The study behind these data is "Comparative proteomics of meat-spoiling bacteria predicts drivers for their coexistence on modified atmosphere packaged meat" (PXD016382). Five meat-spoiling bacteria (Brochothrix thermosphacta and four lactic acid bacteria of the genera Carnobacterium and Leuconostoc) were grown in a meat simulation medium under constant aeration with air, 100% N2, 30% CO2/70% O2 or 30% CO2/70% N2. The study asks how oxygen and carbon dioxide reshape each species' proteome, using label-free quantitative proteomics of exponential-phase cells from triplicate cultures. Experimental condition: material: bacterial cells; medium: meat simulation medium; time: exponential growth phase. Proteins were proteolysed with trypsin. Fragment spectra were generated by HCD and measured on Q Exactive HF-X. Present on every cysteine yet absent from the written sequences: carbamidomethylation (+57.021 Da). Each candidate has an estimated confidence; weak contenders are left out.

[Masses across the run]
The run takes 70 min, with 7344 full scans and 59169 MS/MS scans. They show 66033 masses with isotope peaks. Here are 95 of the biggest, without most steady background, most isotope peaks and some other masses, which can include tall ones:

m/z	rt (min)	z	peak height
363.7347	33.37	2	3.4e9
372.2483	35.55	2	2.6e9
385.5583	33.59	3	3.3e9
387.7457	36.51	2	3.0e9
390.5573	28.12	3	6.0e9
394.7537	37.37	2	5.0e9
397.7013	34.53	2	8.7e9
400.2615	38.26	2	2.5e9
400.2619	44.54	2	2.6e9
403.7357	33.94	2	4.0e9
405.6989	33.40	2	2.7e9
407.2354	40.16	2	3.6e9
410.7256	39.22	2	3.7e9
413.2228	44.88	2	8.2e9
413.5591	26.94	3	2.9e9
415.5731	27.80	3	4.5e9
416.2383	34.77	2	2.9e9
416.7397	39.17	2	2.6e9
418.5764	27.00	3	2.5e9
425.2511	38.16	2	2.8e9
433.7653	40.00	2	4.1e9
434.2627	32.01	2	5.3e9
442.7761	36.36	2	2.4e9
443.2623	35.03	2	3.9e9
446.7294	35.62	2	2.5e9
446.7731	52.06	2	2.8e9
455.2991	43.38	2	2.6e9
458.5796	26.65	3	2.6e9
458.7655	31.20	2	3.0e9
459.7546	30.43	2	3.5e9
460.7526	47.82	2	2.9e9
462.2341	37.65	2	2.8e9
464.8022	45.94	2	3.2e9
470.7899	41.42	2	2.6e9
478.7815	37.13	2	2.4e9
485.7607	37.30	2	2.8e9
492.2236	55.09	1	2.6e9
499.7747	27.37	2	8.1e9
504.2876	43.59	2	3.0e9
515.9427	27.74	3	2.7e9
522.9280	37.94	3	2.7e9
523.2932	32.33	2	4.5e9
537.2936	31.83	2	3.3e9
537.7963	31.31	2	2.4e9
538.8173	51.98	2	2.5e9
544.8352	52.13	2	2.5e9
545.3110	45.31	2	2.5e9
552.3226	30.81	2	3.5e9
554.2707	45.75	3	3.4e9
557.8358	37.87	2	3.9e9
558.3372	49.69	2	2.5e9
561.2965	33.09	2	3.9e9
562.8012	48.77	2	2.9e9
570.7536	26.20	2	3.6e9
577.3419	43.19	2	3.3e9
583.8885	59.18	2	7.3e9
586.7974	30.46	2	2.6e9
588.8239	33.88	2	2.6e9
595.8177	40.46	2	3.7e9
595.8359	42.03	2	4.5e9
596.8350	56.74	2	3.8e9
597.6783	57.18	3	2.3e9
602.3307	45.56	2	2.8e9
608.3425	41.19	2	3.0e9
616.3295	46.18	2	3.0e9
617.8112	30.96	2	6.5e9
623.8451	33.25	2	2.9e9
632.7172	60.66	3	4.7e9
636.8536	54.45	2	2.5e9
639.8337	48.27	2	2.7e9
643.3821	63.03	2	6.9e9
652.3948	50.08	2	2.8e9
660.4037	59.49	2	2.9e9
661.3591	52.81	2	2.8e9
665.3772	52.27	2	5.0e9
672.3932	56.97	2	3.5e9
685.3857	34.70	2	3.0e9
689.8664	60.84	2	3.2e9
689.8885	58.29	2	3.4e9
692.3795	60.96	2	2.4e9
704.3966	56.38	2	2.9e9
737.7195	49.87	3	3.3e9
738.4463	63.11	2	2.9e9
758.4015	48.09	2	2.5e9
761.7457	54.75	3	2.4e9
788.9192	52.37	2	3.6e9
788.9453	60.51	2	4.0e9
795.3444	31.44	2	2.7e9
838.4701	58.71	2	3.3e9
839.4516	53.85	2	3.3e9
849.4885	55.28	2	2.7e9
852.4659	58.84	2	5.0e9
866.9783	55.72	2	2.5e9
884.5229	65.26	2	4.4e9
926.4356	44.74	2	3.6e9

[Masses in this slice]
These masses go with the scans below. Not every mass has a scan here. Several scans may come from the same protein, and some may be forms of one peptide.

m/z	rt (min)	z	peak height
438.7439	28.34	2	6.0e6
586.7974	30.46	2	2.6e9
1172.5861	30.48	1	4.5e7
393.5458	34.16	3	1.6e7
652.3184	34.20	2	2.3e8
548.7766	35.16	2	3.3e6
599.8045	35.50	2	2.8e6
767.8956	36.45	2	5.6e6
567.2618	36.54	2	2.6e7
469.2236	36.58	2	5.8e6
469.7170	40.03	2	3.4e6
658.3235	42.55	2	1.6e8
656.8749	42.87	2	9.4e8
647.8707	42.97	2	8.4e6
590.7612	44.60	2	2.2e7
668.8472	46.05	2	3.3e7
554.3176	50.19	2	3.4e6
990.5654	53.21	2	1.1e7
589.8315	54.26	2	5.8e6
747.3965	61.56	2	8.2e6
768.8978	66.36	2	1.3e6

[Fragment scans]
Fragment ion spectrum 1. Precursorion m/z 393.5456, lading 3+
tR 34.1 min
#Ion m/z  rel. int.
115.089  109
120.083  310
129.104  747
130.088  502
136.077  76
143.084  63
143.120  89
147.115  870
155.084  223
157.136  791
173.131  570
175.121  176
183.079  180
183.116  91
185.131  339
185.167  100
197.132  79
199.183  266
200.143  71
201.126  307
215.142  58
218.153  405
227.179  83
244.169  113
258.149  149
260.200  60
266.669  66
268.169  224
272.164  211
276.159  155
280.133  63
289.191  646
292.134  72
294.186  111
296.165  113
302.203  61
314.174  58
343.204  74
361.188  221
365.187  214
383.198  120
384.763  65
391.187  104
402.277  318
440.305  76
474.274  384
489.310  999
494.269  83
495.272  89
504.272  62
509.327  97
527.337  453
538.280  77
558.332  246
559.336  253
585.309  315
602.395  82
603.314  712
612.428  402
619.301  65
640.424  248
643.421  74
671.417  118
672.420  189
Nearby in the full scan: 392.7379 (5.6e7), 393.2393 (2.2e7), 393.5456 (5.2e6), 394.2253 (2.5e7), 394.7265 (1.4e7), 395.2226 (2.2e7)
Potential peptides:
1. IKNGFDIDEK (99%)
Ions assigned:
120.083 imm F
129.104 y1-H2O
130.088 y1-NH3
147.115 y1
258.149 y2-H2O
276.159 y2
391.187 y3
504.272 y4
619.301 y5

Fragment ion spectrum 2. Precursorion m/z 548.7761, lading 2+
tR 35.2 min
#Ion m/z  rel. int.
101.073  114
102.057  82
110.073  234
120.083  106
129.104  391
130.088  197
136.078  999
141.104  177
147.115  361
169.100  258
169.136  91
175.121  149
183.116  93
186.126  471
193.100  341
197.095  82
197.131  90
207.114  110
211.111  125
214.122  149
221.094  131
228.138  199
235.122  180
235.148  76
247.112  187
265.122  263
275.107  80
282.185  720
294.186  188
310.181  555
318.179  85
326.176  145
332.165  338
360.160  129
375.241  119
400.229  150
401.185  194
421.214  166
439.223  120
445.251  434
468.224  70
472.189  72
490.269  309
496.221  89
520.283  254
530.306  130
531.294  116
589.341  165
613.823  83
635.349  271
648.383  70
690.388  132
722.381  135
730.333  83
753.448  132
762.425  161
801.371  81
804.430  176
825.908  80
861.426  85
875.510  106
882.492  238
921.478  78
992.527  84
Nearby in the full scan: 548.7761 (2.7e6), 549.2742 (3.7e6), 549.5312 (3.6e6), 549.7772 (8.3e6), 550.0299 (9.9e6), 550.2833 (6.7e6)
Potential peptides:
1. EYNTVDLSR (99%)
Ions assigned:
102.057 a1
136.078 imm Y
175.121 y1
265.122 a2
275.107 b2-H2O
375.241 y3
490.269 y4
589.341 y5
690.388 y6
804.430 y7

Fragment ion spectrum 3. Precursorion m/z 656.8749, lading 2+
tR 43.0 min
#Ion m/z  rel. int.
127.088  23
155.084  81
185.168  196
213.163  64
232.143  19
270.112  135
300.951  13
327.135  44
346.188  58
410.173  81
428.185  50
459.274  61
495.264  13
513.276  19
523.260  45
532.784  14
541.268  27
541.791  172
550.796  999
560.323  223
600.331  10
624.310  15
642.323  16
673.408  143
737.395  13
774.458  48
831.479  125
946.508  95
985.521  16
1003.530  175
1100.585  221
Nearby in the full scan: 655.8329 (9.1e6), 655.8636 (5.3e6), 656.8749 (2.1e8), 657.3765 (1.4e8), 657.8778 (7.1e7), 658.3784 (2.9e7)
Potential peptides:
1. LVPGDGTITINGR (99%)
Ions assigned:
127.088 internal PG-CO
155.084 internal PG
185.168 a2
213.163 b2
232.143 y2
270.112 internal PGD
327.135 internal PGDG
346.188 y3
428.185 internal PGDGT
459.274 y4
541.268 internal PGDGTI
541.791 y11-H2O^2
550.796 y11^2
560.323 y5
600.331 y12^2
673.408 y6
774.458 y7
831.479 y8
946.508 y9
985.521 y10-H2O
1003.530 y10
1100.585 y11

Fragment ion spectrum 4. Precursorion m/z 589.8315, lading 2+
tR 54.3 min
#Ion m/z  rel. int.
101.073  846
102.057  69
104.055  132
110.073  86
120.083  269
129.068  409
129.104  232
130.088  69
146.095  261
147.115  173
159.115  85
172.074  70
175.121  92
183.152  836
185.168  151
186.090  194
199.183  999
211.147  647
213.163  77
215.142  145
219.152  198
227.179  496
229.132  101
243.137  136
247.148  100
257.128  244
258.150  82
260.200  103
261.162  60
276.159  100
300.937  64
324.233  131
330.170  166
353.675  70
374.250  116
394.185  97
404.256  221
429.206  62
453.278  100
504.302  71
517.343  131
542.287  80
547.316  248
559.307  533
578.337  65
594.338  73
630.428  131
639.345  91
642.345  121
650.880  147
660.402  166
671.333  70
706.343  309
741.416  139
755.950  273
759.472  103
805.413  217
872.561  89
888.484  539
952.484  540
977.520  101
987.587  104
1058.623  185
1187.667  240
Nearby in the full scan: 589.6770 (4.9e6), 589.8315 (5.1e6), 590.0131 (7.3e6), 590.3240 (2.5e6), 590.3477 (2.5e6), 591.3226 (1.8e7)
Potential peptides:
1. IIFVM[Oxidation]PTWR (99%)
Ions assigned:
104.055 imm M
120.083 imm F
175.121 y1
199.183 a2
227.179 b2
353.675 y5^2
374.250 b3
394.185 internal FVM[Oxidation]
559.307 y4
642.345 y5-CH4SO
706.343 y5
741.416 y6-CH4SO
805.413 y6
888.484 y7-CH4SO
952.484 y7
Probably mixed in: LVLHDINGDMLADTLK, charge 3, m/z 589.99; its peaks: y1 147.115, b2 213.163, y2 260.200, y5 547.316, b5 578.337, y6 660.402, b9 977.520

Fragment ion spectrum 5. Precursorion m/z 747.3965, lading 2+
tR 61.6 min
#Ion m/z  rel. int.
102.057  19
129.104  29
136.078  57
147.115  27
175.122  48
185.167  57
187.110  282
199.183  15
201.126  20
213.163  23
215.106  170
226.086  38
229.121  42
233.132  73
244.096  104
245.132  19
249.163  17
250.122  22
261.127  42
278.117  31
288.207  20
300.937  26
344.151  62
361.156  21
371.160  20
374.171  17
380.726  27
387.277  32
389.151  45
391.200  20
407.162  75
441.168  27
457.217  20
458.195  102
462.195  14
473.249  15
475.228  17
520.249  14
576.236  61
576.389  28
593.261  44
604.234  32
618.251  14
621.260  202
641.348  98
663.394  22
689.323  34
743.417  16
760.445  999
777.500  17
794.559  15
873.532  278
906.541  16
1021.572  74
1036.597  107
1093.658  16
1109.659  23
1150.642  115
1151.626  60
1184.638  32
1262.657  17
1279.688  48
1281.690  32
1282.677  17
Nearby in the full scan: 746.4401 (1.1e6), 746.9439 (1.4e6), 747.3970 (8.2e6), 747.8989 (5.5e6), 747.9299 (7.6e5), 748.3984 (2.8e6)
Potential peptides:
1. DVENYIPFEVLR (99%)
Ions assigned:
102.057 imm E
136.078 imm Y
175.122 y1
185.167 internal VL-CO
187.110 a2
201.126 internal VE-CO
213.163 internal VL
215.106 b2
226.086 internal EN-H2O
229.121 internal VE
244.096 internal EN
245.132 internal PF
250.122 internal NY-CO
278.117 internal NY
288.207 y2
344.151 b3
380.726 y6^2
387.277 y3
389.151 internal ENY-H2O
391.200 internal NYI
407.162 internal ENY
441.168 b4-NH3
458.195 b4
473.249 internal PFEV
520.249 internal ENYI
593.261 a5
604.234 b5-NH3
621.260 b5
663.394 y5
743.417 y6-NH3
760.445 y6
873.532 y7
1036.597 y8
1150.642 y9
1262.657 y10-NH3
1279.688 y10

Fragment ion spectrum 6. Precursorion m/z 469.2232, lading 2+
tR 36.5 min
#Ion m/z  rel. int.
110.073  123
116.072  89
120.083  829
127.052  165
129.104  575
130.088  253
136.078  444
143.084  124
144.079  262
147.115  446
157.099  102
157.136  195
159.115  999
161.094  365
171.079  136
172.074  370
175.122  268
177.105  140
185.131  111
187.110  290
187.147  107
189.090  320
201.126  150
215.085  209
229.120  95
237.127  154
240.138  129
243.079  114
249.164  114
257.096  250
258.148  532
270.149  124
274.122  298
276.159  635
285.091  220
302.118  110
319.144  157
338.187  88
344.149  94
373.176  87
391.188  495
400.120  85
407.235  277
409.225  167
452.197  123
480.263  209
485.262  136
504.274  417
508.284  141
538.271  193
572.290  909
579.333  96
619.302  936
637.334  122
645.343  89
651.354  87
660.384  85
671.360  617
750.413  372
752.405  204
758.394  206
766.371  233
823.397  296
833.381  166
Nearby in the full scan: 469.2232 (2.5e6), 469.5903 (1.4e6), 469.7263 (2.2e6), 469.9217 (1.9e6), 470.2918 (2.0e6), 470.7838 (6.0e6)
Against scan 1, the neutral mass is about 241.18 Da lighter. Recurring here: that scan's y1, y2, y3, y4 and y5.
Potential peptides:
1. NGFDIDEK (99%)
Ions assigned:
120.083 imm F
129.104 y1-H2O
130.088 y1-NH3
144.079 a2
147.115 y1
172.074 b2
258.148 y2-H2O
276.159 y2
302.118 b3-NH3
319.144 b3
344.149 internal DID
373.176 y3-H2O
391.188 y3
504.274 y4
619.302 y5
766.371 y6
823.397 y7

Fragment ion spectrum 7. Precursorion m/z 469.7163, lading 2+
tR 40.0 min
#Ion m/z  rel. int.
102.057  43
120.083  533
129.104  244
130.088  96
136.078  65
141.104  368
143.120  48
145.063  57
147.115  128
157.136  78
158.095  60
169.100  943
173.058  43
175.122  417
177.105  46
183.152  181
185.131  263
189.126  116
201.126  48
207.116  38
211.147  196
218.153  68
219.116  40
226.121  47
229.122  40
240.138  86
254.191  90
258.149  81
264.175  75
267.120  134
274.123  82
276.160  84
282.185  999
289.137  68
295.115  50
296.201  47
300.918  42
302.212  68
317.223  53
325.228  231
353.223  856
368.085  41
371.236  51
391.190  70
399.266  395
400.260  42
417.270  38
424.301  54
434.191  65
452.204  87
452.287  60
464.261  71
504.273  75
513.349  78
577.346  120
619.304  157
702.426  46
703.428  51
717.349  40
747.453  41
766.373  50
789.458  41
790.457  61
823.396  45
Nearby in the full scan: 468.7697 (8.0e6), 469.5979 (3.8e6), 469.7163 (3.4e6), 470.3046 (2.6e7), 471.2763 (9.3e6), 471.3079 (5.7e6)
Against scan 6, this peptide measures about 0.99 Da heavier. Recurring here: that scan's y1, y2, y3, y4, y5, y6 and y7. Shifted by that mass: that scan's b2 to 173.058.
Potential peptides:
1. N[Deamidated]GFDIDEK (90%)
Ions assigned:
102.057 imm E
120.083 imm F
129.104 y1-H2O
130.088 y1-NH3
145.063 a2
147.115 y1
173.058 b2
258.149 y2-H2O
276.160 y2
391.190 y3
504.273 y4
619.304 y5
766.373 y6
823.396 y7

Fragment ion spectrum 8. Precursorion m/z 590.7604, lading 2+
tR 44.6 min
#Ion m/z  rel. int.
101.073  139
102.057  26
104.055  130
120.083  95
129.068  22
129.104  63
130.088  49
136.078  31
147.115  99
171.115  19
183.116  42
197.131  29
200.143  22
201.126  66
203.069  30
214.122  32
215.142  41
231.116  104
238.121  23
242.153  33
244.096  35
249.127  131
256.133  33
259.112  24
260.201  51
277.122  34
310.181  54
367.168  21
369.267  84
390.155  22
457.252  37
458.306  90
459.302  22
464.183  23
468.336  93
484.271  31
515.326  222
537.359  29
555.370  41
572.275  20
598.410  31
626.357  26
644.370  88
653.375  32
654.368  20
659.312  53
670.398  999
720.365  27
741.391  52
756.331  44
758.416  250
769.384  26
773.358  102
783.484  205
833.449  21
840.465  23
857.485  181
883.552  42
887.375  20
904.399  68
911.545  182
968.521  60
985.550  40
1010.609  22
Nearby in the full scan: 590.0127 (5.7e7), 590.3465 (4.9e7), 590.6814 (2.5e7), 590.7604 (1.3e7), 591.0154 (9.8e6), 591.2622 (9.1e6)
Potential peptides:
1. EFMNSDFYK (99%)
Ions assigned:
102.057 a1
104.055 imm M
120.083 imm F
129.104 y1-H2O
130.088 y1-NH3
136.078 imm Y
147.115 y1
249.127 a2
259.112 b2-H2O
277.122 b2
310.181 y2
390.155 b3-H2O
457.252 y3
464.183 internal NSDF
572.275 y4
659.312 y5
756.331 y6-NH3
773.358 y6
887.375 y7-NH3
904.399 y7

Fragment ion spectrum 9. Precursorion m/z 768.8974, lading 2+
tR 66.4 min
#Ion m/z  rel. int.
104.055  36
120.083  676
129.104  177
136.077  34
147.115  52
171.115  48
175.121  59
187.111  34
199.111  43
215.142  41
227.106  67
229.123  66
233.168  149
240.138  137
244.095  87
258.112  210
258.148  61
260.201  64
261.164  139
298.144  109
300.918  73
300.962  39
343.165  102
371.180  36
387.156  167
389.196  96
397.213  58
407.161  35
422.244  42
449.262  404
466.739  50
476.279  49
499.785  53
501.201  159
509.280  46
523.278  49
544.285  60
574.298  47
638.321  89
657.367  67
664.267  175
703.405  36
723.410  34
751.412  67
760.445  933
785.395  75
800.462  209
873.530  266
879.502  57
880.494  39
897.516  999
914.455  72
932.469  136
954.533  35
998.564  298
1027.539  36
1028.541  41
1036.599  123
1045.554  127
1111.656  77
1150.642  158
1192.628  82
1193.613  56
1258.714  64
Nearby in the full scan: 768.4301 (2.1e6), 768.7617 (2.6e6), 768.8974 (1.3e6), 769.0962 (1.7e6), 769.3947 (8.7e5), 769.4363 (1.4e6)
Relative to scan 5, the neutral mass is about 43.00 Da heavier. Recurring here: scan 5's y1, y6, y7, y8 and y9. Shifted by that mass: scan 5's b2 to 258.112, b3 to 387.156, b4 to 501.201, b5 to 664.267.
Potential peptides:
1. [Carbamyl]-DVENYIPFEVLR (85%)
Ions assigned:
120.083 imm F
136.077 imm Y
175.121 y1
258.112 b2
343.165 internal VEN
387.156 b3
407.161 internal ENY
501.201 b4
664.267 b5
760.445 y6
873.530 y7
1036.599 y8
1150.642 y9

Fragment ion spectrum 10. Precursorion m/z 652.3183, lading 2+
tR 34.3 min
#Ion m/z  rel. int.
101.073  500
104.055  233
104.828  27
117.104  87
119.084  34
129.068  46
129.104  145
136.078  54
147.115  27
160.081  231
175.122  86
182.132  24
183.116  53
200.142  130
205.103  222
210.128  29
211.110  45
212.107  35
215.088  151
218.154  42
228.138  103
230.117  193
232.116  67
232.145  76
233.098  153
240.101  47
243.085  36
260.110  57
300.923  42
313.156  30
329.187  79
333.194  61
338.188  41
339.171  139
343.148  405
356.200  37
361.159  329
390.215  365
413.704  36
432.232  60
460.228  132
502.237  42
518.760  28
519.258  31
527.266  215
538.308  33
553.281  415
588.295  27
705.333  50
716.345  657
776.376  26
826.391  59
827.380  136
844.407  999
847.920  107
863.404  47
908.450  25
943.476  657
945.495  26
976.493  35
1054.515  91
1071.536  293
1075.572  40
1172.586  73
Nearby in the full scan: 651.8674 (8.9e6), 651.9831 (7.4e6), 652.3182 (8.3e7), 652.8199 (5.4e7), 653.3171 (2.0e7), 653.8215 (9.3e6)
Potential peptides:
1. MTQVQYYGTGR (99%)
Ions assigned:
101.073 imm Q
104.055 imm M
136.078 imm Y
175.122 y1
200.142 internal QV-CO
205.103 a2
212.107 internal TQ-H2O
215.088 b2-H2O
228.138 internal QV
230.117 internal TQ
232.145 y2
233.098 b2
329.187 internal TQV
333.194 y3
343.148 b3-H2O
356.200 internal QVQ
361.159 b3
390.215 y4
413.704 y7-H2O^2
432.232 a4
460.228 b4
527.266 y9-H2O^2
553.281 y5
716.345 y6
826.391 y7-H2O
827.380 y7-NH3
844.407 y7
943.476 y8
1054.515 y9-NH3
1071.536 y9
1172.586 y10
Probably mixed in: KVVISAPASGDMK, charge 2, m/z 651.87; its peaks: y1 147.115, y7 705.333, y8 776.376, y9 863.404, y10 976.493

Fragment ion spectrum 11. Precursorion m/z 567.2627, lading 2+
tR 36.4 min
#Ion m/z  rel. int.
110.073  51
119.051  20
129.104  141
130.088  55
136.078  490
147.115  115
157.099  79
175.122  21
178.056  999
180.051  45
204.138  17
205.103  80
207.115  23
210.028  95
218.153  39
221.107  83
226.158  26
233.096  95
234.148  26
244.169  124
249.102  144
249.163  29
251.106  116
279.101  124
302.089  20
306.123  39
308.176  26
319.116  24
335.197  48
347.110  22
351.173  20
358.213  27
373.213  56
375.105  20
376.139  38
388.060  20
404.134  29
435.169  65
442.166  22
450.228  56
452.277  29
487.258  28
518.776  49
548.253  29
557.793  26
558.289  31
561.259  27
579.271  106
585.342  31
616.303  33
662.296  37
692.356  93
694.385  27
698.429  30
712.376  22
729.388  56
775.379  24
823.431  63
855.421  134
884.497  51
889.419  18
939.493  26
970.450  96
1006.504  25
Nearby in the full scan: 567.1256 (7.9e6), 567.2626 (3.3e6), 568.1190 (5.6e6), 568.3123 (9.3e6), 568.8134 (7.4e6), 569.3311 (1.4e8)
Potential peptides:
1. YDYLEDTSK (99%)
Ions assigned:
129.104 y1-H2O
130.088 y1-NH3
136.078 imm Y
147.115 y1
234.148 y2
251.106 a2
279.101 b2
335.197 y3
442.166 b3
450.228 y4
561.259 y5-H2O
579.271 y5
692.356 y6
855.421 y7
970.450 y8

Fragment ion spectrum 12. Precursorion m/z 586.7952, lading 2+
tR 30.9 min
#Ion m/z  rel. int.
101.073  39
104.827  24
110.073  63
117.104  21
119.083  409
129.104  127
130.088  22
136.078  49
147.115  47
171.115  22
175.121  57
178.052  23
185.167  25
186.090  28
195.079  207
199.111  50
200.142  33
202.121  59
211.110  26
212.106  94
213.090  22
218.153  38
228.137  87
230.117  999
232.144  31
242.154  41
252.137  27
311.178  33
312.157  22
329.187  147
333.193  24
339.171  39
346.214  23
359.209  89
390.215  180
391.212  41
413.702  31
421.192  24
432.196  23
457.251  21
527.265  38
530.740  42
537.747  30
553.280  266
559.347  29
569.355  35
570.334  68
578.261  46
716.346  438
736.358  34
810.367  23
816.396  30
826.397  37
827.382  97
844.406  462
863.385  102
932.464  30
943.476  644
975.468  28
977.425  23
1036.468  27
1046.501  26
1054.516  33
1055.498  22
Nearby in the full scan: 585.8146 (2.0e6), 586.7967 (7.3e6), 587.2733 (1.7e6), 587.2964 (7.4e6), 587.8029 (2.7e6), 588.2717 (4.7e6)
Relative to scan 10, this peptide measures about 131.05 Da lighter. Shared peaks include scan 10's y1, y2, y3, y4, y5, y6, y7 and y8. Moved by the same mass: that scan's b3 to 230.117 (b2 here), b4 to 329.187 (b3 here).
Potential peptides:
1. TQVQYYGTGR (99%)
Ions assigned:
101.073 imm Q
136.078 imm Y
175.121 y1
200.142 internal QV-CO
202.121 a2
212.106 b2-H2O
213.090 b2-NH3
228.137 internal QV
230.117 b2
232.144 y2
311.178 b3-H2O
312.157 b3-NH3
329.187 b3
333.193 y3
390.215 y4
413.702 y7-H2O^2
457.251 b4
527.265 y9-H2O^2
553.280 y5
716.346 y6
826.397 y7-H2O
827.382 y7-NH3
844.406 y7
943.476 y8
1054.516 y9-NH3

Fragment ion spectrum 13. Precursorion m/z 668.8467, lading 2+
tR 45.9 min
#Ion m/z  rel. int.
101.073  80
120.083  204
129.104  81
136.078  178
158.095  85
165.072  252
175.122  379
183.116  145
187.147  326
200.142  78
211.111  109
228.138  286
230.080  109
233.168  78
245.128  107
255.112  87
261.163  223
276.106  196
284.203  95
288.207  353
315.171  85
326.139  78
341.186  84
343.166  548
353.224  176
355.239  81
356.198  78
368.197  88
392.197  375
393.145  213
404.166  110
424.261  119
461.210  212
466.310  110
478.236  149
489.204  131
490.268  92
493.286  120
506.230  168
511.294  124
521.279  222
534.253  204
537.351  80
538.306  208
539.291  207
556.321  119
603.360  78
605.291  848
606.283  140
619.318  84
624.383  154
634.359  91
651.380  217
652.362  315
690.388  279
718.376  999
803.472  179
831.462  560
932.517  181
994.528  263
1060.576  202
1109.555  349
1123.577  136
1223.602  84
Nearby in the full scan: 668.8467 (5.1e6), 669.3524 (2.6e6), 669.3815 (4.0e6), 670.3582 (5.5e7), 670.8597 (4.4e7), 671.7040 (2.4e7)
Potential peptides:
1. LNDYLIANNMR (99%)
Ions assigned:
136.078 imm Y
158.095 y1-NH3
175.122 y1
200.142 a2
211.111 b2-NH3
228.138 b2
230.080 internal ND
315.171 a3
326.139 b3-NH3
343.166 b3
393.145 internal NDY
478.236 a4
489.204 b4-NH3
506.230 b4
534.253 y4
605.291 y5
619.318 b5
718.376 y6
831.462 y7
994.528 y8
1109.555 y9
1223.602 y10

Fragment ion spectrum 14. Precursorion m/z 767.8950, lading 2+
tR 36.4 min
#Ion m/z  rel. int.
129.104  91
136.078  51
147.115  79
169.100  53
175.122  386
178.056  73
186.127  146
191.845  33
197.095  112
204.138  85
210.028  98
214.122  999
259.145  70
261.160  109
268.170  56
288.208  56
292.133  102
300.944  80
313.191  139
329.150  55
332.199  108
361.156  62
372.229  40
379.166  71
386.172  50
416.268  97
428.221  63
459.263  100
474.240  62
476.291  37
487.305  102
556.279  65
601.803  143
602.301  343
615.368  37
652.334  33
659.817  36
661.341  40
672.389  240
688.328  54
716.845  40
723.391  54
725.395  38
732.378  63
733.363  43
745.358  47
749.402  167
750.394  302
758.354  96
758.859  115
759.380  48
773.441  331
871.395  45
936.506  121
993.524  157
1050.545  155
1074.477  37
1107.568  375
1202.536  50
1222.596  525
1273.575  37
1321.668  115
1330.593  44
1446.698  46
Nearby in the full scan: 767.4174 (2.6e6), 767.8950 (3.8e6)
Potential peptides:
1. VNVDGGGYTGQAGAIR (99%)
Ions assigned:
136.078 imm Y
175.122 y1
186.127 a2
197.095 b2-NH3
214.122 b2
288.208 y2
313.191 b3
329.150 internal NVD
379.166 internal GGYT
386.172 internal NVDG
416.268 y4
428.221 b4
487.305 y5
615.368 y6
652.334 y14-H2O^2
661.341 y14^2
672.389 y7
759.380 p-NH3^2
773.441 y8
936.506 y9
993.524 y10
1050.545 y11
1107.568 y12
1222.596 y13
1321.668 y14

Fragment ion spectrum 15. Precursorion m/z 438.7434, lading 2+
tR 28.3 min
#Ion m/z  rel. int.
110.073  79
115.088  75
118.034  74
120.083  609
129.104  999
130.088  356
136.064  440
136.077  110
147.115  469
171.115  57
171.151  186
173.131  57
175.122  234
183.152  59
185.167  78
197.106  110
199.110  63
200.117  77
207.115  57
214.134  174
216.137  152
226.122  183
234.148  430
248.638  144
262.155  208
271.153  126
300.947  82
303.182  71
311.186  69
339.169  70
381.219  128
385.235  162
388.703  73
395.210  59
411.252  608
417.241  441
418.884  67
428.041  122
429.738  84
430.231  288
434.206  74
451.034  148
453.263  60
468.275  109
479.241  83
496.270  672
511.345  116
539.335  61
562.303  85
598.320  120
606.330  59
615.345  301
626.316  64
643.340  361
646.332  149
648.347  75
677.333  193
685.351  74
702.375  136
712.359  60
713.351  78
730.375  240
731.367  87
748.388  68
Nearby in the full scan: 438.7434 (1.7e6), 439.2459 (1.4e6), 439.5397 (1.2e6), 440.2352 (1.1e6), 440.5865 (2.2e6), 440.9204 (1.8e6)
Potential peptides:
1. [Carbamyl]-RAPQFSK (85%)
Ions assigned:
120.083 imm F
129.104 y1-H2O
130.088 y1-NH3
147.115 y1
200.117 b1
216.137 y2-H2O
234.148 y2
248.638 b4^2
271.153 b2
381.219 y3
429.738 p-H2O^2
430.231 p-NH3^2
468.275 a4
479.241 b4-NH3
496.270 b4
606.330 y5
615.345 a5
626.316 b5-NH3
643.340 b5
702.375 a6
712.359 b6-H2O
713.351 b6-NH3
730.375 b6

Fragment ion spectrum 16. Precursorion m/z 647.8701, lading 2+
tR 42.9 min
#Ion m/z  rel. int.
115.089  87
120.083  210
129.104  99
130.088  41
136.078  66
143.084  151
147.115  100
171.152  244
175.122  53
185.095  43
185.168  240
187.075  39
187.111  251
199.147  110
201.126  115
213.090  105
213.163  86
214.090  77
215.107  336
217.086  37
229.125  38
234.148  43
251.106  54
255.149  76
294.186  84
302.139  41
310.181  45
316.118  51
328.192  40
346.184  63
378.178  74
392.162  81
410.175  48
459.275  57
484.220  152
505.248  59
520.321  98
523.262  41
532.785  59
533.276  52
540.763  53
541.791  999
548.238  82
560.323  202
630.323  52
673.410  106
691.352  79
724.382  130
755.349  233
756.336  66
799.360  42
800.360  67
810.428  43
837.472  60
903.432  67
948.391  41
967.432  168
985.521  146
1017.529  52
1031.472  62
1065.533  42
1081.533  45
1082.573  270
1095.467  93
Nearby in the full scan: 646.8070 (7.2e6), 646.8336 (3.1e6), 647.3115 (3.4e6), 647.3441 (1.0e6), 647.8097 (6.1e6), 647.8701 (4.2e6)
Potential peptides:
1. LVPGDGT[Dehydrated]ITINGR (45%)
2. LVPGD[Dehydrated]GTITINGR (45%)
Ions assigned (top candidate):
175.122 y1
185.168 a2
213.163 b2
410.175 internal PGDGT[Dehydrated]
459.275 y4
523.262 internal PGDGT[Dehydrated]I
532.785 y11-H2O^2
533.276 y11-NH3^2
541.791 y11^2
560.323 y5
673.410 y6
985.521 y10
1082.573 y11

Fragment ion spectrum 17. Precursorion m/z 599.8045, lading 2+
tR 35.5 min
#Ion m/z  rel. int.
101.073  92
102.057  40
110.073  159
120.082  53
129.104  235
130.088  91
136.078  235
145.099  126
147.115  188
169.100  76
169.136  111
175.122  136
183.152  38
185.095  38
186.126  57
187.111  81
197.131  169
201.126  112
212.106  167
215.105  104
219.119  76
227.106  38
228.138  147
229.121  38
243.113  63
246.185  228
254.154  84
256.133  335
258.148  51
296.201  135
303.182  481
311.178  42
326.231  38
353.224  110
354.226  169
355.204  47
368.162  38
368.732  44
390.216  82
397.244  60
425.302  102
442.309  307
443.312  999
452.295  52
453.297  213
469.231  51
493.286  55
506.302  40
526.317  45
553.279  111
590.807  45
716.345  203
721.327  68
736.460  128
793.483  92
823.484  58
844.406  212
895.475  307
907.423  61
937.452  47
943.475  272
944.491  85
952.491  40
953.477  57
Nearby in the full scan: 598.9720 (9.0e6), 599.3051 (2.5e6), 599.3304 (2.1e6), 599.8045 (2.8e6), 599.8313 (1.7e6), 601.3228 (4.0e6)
Against scan 12, the neutral mass is about 26.02 Da heavier. Shared peaks include that scan's y1, y4, y5, y6, y7 and y8. Shifted by that mass: that scan's b2 to 256.133, b3 to 355.204.
Potential peptides:
1. [Delta:H(2)C(2)]-TQVQYYGTGR (80%)
Ions assigned:
101.073 imm Q
136.078 imm Y
175.122 y1
228.138 a2
256.133 b2
355.204 b3
390.216 y4
553.279 y5
716.345 y6
844.406 y7
943.475 y8

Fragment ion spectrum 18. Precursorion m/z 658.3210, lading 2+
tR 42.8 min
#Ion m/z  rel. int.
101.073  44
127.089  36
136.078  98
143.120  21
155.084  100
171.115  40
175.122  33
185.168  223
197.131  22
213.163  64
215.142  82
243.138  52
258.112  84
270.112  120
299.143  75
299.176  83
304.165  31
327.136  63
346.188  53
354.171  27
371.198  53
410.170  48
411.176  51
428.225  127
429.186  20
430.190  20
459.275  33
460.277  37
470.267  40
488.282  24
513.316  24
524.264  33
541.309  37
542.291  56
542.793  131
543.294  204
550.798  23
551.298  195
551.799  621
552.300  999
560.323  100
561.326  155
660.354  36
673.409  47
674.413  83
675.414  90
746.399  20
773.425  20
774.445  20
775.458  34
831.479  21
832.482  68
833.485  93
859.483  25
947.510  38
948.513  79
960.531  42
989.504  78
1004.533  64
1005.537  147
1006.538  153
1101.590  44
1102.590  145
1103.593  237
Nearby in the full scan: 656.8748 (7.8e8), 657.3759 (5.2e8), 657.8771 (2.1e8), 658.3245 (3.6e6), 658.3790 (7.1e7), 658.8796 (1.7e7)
Potential peptides:
1. YYSELLQDER (90%)
Ions assigned:
101.073 imm Q
136.078 imm Y
175.122 y1
299.143 a2
304.165 y2
327.136 b2
773.425 y6
989.504 y8
Probably mixed in: LVPGDGTITINGR, charge 2, m/z 656.87; its peaks: b2 213.163, y3 346.188, y4 459.275, y5 560.323, y6 673.409, y8 831.479

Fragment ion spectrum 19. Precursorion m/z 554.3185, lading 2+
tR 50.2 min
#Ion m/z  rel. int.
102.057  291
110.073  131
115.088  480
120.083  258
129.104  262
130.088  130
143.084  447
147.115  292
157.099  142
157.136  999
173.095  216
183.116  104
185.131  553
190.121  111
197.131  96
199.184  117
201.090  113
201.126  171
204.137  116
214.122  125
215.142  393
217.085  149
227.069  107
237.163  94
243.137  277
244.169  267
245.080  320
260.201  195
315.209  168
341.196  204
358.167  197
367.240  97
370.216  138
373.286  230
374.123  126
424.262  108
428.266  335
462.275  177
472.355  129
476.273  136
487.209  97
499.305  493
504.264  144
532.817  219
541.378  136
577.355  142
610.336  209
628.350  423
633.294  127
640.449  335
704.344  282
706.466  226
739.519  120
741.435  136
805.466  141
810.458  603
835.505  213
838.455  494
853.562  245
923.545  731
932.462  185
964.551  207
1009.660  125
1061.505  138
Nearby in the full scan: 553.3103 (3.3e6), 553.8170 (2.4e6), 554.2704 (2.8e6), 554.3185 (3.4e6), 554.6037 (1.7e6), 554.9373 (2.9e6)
Potential peptides:
1. AAEESFVLLK via the M+1 peak (99%)
Ions assigned:
102.057 imm E
115.088 a2
120.083 imm F
129.104 y1-H2O
130.088 y1-NH3
143.084 b2
147.115 y1
260.201 y2
373.286 y3
472.355 y4
706.466 y6
835.505 y7
964.551 y8

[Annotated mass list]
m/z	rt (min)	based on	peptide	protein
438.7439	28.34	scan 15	[Carbamyl]-RAPQFSK	rpsI
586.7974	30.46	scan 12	TQVQYYGTGR	rpsI
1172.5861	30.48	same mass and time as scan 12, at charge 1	TQVQYYGTGR	rpsI
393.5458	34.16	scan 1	IKNGFDIDEK	Uncharacterized protein (A0A291BW23)
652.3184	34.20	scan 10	MTQVQYYGTGR	rpsI
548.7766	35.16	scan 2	EYNTVDLSR	beta-glucosidase (A0A2X0QX07)
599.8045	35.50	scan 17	[Delta:H(2)C(2)]-TQVQYYGTGR (uncertain)	rpsI, if the peptide is right
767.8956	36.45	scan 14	VNVDGGGYTGQAGAIR	rpsI
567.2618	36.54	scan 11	YDYLEDTSK	Uncharacterized protein (A0A291BW23)
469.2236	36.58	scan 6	NGFDIDEK	Uncharacterized protein (A0A291BW23)
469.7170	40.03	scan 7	N[Deamidated]GFDIDEK	Uncharacterized protein (A0A291BW23)
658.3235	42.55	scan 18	YYSELLQDER	Uncharacterized protein (A0A291BW23)
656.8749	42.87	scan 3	LVPGDGTITINGR	rpsI
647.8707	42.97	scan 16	LVPGDGT[Dehydrated]ITINGR (site uncertain)	rpsI
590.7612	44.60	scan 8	EFMNSDFYK	Uncharacterized protein (A0A291BW23)
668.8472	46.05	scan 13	LNDYLIANNMR	Uncharacterized protein (A0A291BW23)
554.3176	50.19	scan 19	AAEESFVLLK via the M+1 peak	beta-glucosidase (A0A2X0QX07)
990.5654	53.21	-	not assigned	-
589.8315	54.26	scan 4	IIFVM[Oxidation]PTWR	Uncharacterized protein (A0A291BW23)
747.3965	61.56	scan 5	DVENYIPFEVLR	rpsI
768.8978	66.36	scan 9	[Carbamyl]-DVENYIPFEVLR	rpsI

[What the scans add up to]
- Scans 1, 4, 6, 7, 8, 11, 13 and 18: 7 peptides of Uncharacterized protein (CNY62_02905, A0A291BW23). These scans cover residues 934-942, 948-956, 965-994 and 1099-1108 of its 1141 residues.
- Scans 2 and 19: 2 peptides of beta-glucosidase (BTBSAS_30006, A0A2X0QX07). These scans cover residues 204-212 and 367-376 of its 723 residues.
- Scans 3, 5, 9, 10, 12, 14, 15 and 16: 6 peptides of Small ribosomal subunit protein uS9 (rpsI, A0A1D2KUU8). These scans cover residues 1-11, 21-45, 65-80 and 123-129 of its 130 residues. Scan 17 may belong here too.